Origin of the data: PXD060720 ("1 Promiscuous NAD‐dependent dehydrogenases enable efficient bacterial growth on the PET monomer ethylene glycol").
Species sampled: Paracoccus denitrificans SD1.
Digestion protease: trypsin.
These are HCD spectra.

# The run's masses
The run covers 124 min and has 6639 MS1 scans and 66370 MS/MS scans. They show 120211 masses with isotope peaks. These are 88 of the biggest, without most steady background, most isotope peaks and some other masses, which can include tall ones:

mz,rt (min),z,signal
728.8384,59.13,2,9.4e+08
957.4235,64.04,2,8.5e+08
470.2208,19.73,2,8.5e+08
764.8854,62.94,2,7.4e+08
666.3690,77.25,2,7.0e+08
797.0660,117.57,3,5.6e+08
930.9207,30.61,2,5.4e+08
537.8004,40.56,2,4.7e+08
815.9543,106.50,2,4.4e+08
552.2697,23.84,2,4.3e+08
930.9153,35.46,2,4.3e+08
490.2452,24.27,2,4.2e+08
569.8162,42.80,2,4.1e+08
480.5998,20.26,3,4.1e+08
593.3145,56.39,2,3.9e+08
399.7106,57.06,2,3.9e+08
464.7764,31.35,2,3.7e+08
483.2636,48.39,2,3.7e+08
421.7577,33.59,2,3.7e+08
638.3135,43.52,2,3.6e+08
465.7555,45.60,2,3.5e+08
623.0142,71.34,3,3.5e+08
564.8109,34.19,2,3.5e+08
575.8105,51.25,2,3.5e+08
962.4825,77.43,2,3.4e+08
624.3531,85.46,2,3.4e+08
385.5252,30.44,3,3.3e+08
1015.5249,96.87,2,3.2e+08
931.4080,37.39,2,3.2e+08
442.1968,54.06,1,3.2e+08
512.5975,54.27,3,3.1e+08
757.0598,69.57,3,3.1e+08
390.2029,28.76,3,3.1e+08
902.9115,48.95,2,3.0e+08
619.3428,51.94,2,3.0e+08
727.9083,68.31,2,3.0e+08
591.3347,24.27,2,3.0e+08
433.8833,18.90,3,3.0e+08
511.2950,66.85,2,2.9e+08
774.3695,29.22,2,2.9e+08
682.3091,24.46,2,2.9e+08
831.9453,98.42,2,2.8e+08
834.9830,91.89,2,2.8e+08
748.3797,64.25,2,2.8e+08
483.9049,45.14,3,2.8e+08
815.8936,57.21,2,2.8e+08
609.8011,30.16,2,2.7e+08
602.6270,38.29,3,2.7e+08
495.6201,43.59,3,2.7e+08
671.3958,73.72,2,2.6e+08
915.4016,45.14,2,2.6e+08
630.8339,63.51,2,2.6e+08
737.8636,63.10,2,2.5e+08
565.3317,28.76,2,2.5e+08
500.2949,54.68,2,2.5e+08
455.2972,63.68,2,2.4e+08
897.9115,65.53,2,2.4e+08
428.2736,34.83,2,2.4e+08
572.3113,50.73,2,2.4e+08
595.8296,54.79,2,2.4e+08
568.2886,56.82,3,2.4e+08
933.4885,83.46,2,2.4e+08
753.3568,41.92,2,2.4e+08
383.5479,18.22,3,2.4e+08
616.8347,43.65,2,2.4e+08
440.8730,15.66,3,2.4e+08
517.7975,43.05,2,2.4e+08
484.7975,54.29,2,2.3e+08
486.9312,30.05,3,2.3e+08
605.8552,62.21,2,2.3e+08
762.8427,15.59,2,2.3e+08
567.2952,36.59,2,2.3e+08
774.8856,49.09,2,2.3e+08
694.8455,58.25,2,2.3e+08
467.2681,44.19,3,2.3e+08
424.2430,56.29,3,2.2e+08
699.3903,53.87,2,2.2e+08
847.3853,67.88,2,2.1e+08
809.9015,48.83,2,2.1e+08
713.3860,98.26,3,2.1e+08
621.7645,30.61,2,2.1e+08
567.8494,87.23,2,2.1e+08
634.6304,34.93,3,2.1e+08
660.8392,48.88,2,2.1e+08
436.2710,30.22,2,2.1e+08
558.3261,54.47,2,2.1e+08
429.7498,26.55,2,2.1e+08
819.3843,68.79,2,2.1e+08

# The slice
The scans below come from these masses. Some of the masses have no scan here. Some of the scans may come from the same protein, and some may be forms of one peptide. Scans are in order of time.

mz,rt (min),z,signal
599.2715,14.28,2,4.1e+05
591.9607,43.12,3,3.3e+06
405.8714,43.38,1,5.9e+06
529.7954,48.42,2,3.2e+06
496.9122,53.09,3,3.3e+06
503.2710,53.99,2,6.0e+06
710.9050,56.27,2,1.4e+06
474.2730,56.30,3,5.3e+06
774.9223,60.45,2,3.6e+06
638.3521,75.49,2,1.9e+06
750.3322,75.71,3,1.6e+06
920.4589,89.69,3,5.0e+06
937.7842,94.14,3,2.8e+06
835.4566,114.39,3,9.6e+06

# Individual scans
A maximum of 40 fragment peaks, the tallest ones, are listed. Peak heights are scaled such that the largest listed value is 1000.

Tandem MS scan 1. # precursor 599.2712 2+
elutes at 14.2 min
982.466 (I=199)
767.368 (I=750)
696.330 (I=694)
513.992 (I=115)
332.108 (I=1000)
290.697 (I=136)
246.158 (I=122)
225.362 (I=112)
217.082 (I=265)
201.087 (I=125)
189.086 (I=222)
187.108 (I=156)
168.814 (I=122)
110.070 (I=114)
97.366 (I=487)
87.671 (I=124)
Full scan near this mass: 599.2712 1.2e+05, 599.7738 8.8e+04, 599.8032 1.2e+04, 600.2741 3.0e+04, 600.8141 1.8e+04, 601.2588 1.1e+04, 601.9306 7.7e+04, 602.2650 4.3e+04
Candidates: {"SEDVAGYSQGGK": "good"}
Protein: N-acetyl-gamma-glutamyl-phosphate reductase (argC, A1B2K9)
Fragment annotation:
696.330: y_7
767.368: y_8
217.082: b_2
332.108: b_3
187.108: y_2-17
189.086: a_2

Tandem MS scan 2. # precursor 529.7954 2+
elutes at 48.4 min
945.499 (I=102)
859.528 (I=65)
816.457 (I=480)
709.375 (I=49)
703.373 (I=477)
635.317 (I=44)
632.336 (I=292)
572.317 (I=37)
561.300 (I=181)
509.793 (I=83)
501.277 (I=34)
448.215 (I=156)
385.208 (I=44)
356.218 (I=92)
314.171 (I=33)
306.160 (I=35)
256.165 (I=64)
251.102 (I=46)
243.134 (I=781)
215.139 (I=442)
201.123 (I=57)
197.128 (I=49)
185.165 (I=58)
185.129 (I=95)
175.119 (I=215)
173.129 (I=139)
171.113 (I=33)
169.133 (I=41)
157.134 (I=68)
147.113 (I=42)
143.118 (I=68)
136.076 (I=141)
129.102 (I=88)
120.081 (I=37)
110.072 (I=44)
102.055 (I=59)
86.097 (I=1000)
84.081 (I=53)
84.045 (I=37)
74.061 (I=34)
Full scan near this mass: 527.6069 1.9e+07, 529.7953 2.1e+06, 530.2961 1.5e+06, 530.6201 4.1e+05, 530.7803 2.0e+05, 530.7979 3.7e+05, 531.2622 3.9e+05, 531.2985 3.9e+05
Candidates: {"IEIAALSADR": "firm"}
Protein: N-acetyl-gamma-glutamyl-phosphate reductase (argC, A1B2K9)
Fragment annotation:
175.119: y_1
448.215: y_4
561.300: y_5
632.336: y_6
703.373: y_7
816.457: y_8
945.499: y_9
243.134: b_2
356.218: b_3
215.139: a_2
157.134: internal IA-28
173.129: internal LS-28
185.129: internal IA
201.123: internal LS
256.165: internal IAA
314.171: internal EIA
385.208: internal EIAA
84.045: E-18 immonium
86.097: L/I immonium
102.055: E immonium

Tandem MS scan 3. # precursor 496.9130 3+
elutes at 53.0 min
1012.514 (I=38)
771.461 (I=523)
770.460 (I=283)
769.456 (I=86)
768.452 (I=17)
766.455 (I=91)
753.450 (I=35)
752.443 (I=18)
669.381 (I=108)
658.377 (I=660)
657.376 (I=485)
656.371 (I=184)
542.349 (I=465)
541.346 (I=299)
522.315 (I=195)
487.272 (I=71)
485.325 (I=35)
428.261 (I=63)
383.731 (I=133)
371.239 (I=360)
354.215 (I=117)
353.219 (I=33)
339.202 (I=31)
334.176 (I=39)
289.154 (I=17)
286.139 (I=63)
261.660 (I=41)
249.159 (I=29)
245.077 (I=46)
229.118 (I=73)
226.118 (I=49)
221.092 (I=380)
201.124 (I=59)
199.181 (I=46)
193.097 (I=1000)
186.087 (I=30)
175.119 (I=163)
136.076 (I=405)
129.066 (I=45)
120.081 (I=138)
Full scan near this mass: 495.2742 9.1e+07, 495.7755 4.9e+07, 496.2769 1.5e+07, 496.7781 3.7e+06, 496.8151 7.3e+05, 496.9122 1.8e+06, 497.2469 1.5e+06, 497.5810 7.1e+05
Candidates: {"AGQGYDEVFPHLR": "firm"}
Protein: N-acetyl-gamma-glutamyl-phosphate reductase (argC, A1B2K9)
Fragment annotation:
175.119: y_1
522.315: y_4
261.660: y_4^2
669.381: y_5
768.452: y_6
1012.514: y_8
129.066: b_2
120.081: F immonium
136.076: Y immonium

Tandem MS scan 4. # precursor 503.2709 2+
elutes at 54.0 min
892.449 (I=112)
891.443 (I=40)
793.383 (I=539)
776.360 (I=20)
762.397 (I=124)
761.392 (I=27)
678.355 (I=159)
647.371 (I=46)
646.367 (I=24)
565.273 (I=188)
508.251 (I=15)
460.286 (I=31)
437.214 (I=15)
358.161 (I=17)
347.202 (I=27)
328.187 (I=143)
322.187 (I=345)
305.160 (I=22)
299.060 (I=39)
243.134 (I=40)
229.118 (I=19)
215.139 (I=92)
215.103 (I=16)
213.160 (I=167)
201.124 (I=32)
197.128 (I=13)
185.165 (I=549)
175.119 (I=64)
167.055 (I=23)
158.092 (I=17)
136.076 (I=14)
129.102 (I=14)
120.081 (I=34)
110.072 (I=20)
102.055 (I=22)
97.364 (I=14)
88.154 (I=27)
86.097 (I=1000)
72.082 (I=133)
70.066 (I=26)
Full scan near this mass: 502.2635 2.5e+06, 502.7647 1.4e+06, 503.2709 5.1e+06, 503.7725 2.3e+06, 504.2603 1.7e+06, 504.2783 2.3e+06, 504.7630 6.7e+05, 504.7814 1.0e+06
Candidates: {"IVDLGADFR": "firm"}
Protein: N-acetyl-gamma-glutamyl-phosphate reductase (argC, A1B2K9)
Fragment annotation:
175.119: y_1
322.187: y_2
437.214: y_3
508.251: y_4
565.273: y_5
678.355: y_6
793.383: y_7
892.449: y_8
213.160: b_2
328.187: b_3
158.092: y_1-17
305.160: y_2-17
776.360: y_7-17
185.165: a_2
201.124: internal DL-28
215.103: internal VD
229.118: internal DL
72.082: V immonium
86.097: L/I immonium
120.081: F immonium
Looks chimeric with: LEDWLTAR (2+, m/z 502.26): b_2 243.134, y_3 347.202, b_3 358.161, y_4 460.286, y_5 646.367, y_6 761.392

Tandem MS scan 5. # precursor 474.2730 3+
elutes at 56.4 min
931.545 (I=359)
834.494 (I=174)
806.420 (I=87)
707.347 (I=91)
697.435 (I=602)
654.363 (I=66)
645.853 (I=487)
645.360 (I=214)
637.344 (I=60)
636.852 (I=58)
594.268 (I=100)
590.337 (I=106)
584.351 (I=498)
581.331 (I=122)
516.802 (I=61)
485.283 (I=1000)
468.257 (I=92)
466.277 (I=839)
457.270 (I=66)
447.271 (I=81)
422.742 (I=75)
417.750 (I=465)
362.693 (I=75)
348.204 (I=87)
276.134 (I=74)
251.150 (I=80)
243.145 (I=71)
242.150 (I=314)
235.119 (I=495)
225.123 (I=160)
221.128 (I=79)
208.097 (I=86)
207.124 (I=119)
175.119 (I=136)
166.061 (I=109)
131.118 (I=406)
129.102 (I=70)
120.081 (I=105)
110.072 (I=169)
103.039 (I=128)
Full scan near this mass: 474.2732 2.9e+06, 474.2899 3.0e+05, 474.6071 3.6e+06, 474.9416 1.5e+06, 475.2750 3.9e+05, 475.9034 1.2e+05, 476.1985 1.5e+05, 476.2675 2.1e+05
Candidates: {"IQFTPHLVPVNR": "firm"}
Protein: N-acetyl-gamma-glutamyl-phosphate reductase (argC, A1B2K9)
Fragment annotation:
175.119: y_1
485.283: y_4
243.145: y_4^2
584.351: y_5
697.435: y_6
834.494: y_7
417.750: y_7^2
931.545: y_8
466.277: y_8^2
516.802: y_9^2
590.337: y_10^2
654.363: y_11^2
242.150: b_2
362.693: b_6^2
468.257: y_4-17
581.331: y_10-18^2
645.360: y_11-18^2
645.853: y_11-17^2
225.123: b_2-17
707.347: b_6-17
207.124: internal PH-28
235.119: internal PH
251.150: internal HL
276.134: internal QF
348.204: internal PHL
447.271: internal PHLV
110.072: H immonium
120.081: F immonium

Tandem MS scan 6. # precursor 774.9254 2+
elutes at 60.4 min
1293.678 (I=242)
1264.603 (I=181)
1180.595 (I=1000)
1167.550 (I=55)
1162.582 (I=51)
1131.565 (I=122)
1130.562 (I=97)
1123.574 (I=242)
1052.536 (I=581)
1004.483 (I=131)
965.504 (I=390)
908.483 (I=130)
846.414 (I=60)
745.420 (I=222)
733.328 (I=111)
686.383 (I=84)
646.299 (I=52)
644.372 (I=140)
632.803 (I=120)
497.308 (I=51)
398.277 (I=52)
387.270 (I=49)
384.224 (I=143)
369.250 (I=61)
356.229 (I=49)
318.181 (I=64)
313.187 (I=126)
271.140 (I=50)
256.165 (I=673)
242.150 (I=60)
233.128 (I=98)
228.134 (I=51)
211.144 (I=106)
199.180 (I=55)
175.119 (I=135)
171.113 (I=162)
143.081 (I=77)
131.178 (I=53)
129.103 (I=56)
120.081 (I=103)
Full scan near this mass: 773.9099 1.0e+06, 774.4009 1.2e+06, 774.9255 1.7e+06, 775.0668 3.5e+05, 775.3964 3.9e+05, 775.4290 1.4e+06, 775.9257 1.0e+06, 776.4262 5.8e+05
Candidates: {"AAILGASGYTGAELVR": "firm"}
Protein: N-acetyl-gamma-glutamyl-phosphate reductase (argC, A1B2K9)
Fragment annotation:
175.119: y_1
387.270: y_3
644.372: y_6
745.420: y_7
908.483: y_8
965.504: y_9
1052.536: y_10
1123.574: y_11
1180.595: y_12
1293.678: y_13
143.081: b_2
256.165: b_3
369.250: b_4
497.308: b_6
1162.582: b_13
242.150: internal LGA
Looks chimeric with: VAIPYGTISPDQMR (2+, m/z 774.40): b_2 171.113, y_5 646.299, y_6 733.328, y_7 846.414, y_9 1004.483, y_10 1167.550, y_11 1264.603

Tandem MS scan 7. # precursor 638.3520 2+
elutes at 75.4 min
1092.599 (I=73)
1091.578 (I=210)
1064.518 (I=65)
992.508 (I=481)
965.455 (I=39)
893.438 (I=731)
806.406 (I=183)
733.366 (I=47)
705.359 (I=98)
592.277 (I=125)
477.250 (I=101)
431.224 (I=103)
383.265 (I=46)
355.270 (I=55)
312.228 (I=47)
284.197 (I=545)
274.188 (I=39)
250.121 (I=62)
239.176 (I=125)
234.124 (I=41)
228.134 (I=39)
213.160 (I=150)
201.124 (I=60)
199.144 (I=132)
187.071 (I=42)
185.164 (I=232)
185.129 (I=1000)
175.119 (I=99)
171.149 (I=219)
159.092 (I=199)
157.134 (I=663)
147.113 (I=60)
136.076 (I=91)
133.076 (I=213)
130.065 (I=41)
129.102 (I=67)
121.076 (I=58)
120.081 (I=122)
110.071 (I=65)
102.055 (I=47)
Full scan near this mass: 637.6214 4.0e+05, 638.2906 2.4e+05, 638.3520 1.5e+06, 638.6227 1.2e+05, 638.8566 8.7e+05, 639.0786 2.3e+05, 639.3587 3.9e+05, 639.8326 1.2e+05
Candidates: {"ALVVSTLDNLCK": "good"}
Protein: N-acetyl-gamma-glutamyl-phosphate reductase (argC, A1B2K9)
Fragment annotation:
147.113: y_1
250.121: y_2
477.250: y_4
592.277: y_5
705.359: y_6
806.406: y_7
893.438: y_8
992.508: y_9
1091.578: y_10
185.129: b_2
284.197: b_3
383.265: b_4
129.102: y_1-18
157.134: a_2
355.270: a_4
171.149: internal VV-28
185.164: internal LV-28
199.144: internal VV
213.160: internal LV
228.134: internal NL
312.228: internal LVV

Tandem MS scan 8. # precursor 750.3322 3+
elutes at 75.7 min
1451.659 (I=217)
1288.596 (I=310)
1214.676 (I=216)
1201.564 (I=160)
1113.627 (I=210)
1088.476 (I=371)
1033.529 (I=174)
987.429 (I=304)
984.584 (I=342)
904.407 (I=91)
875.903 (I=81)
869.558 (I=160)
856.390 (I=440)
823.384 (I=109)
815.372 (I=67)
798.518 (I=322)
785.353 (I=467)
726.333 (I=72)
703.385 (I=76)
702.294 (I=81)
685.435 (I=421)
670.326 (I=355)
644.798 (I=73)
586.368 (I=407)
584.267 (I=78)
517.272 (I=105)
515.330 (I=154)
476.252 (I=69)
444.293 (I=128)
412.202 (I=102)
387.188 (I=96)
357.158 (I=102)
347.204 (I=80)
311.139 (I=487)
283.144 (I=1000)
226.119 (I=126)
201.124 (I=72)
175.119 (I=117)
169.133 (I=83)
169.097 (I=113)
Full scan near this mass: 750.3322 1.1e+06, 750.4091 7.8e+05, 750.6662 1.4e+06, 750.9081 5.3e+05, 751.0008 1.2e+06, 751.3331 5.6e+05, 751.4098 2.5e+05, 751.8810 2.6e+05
Candidates: unidentified
Part of the spectrum fits: ADVTEDALVAAGVIR (2+, m/z 750.41): y_1 175.119, b_4 387.188, y_4 444.293, y_5 515.330, y_6 586.368, y_7 685.435, b_7 702.294, y_8 798.518, y_9 869.558, y_10 984.584, y_11 1113.627, y_12 1214.676

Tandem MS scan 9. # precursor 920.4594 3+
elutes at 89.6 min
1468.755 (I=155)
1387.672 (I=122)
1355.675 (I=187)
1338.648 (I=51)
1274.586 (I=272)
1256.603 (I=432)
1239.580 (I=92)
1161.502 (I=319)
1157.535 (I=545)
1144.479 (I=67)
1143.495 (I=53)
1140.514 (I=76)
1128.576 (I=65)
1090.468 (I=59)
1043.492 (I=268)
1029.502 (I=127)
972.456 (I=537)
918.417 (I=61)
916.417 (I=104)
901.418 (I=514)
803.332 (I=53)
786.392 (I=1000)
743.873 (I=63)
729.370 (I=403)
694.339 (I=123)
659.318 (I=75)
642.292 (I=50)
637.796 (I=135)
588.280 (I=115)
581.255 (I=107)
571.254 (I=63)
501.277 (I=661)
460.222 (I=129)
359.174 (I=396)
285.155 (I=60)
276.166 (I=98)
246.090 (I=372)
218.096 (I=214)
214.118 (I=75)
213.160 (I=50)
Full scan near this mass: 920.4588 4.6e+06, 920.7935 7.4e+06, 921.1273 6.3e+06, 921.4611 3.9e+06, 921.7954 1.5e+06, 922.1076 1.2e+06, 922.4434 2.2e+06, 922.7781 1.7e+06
Candidates: no peptide assigned

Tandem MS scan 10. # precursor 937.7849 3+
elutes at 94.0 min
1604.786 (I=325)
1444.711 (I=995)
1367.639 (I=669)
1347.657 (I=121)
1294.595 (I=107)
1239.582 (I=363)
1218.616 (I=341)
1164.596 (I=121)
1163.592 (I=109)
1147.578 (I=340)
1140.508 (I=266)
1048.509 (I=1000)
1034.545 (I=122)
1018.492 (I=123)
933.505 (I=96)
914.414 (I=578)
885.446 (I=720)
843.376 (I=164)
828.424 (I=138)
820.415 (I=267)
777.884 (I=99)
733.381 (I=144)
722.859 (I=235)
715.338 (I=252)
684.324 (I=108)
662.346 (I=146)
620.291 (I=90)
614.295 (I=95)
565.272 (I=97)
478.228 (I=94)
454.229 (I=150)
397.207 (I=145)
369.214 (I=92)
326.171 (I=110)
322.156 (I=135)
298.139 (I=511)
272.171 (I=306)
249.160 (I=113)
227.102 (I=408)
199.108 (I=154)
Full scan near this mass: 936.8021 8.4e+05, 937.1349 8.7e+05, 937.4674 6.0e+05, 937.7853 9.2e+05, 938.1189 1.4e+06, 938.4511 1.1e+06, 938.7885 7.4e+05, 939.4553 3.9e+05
Candidates: {"WYGLDHAAPEVQPEAVYGLTEFYR": "firm"}
Protein: N-acetyl-gamma-glutamyl-phosphate reductase (argC, A1B2K9)
Fragment annotation:
614.295: y_4
715.338: y_5
828.424: y_6
885.446: y_7
1048.509: y_8
1147.578: y_9
1218.616: y_10
1347.657: y_11
1444.711: y_12
722.859: y_12^2
843.376: b_7
914.414: b_8
1140.508: b_10
1239.582: b_11
620.291: b_11^2
1367.639: b_12
684.324: b_12^2
777.884: y_13-18^2
322.156: a_2
199.108: internal PE-28
227.102: internal PE
298.139: internal APE
326.171: internal PEV
397.207: internal APEV
454.229: internal PEVQ

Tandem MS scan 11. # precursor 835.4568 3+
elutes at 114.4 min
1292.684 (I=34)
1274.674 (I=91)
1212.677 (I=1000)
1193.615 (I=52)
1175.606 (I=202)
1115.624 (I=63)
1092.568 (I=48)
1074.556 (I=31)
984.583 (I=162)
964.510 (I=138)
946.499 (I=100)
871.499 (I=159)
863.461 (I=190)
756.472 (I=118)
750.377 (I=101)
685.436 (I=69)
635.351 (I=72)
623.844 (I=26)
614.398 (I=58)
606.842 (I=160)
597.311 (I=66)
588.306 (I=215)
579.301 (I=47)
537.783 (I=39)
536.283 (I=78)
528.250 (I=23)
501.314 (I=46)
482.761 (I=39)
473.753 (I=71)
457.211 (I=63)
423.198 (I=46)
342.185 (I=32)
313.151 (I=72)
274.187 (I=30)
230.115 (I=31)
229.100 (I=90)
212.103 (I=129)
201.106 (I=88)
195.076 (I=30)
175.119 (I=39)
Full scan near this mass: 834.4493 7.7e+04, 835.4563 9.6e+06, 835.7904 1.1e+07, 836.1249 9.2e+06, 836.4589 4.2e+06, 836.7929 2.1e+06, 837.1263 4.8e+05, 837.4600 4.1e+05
Candidates: none found

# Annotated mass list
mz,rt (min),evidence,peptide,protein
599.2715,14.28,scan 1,SEDVAGYSQGGK,argC
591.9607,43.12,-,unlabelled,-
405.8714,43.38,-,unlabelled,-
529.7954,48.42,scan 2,IEIAALSADR,argC
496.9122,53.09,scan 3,AGQGYDEVFPHLR,argC
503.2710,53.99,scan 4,IVDLGADFR,argC
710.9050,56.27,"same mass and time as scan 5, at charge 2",IQFTPHLVPVNR,argC
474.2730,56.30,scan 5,IQFTPHLVPVNR,argC
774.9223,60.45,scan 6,AAILGASGYTGAELVR,argC
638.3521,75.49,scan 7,ALVVSTLDNLCK,argC
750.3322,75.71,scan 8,unlabelled,-
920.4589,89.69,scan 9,unlabelled,-
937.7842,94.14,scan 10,WYGLDHAAPEVQPEAVYGLTEFYR,argC
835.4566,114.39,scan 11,unlabelled,-

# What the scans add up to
- Scans 1, 2, 3, 4, 5, 6, 7 and 10: 8 peptides of N-acetyl-gamma-glutamyl-phosphate reductase (argC, A1B2K9). These scans cover residues 5-20, 28-37, 39-51, 94-102, 112-135, 197-208, 229-240 and 302-313 of its 342 residues.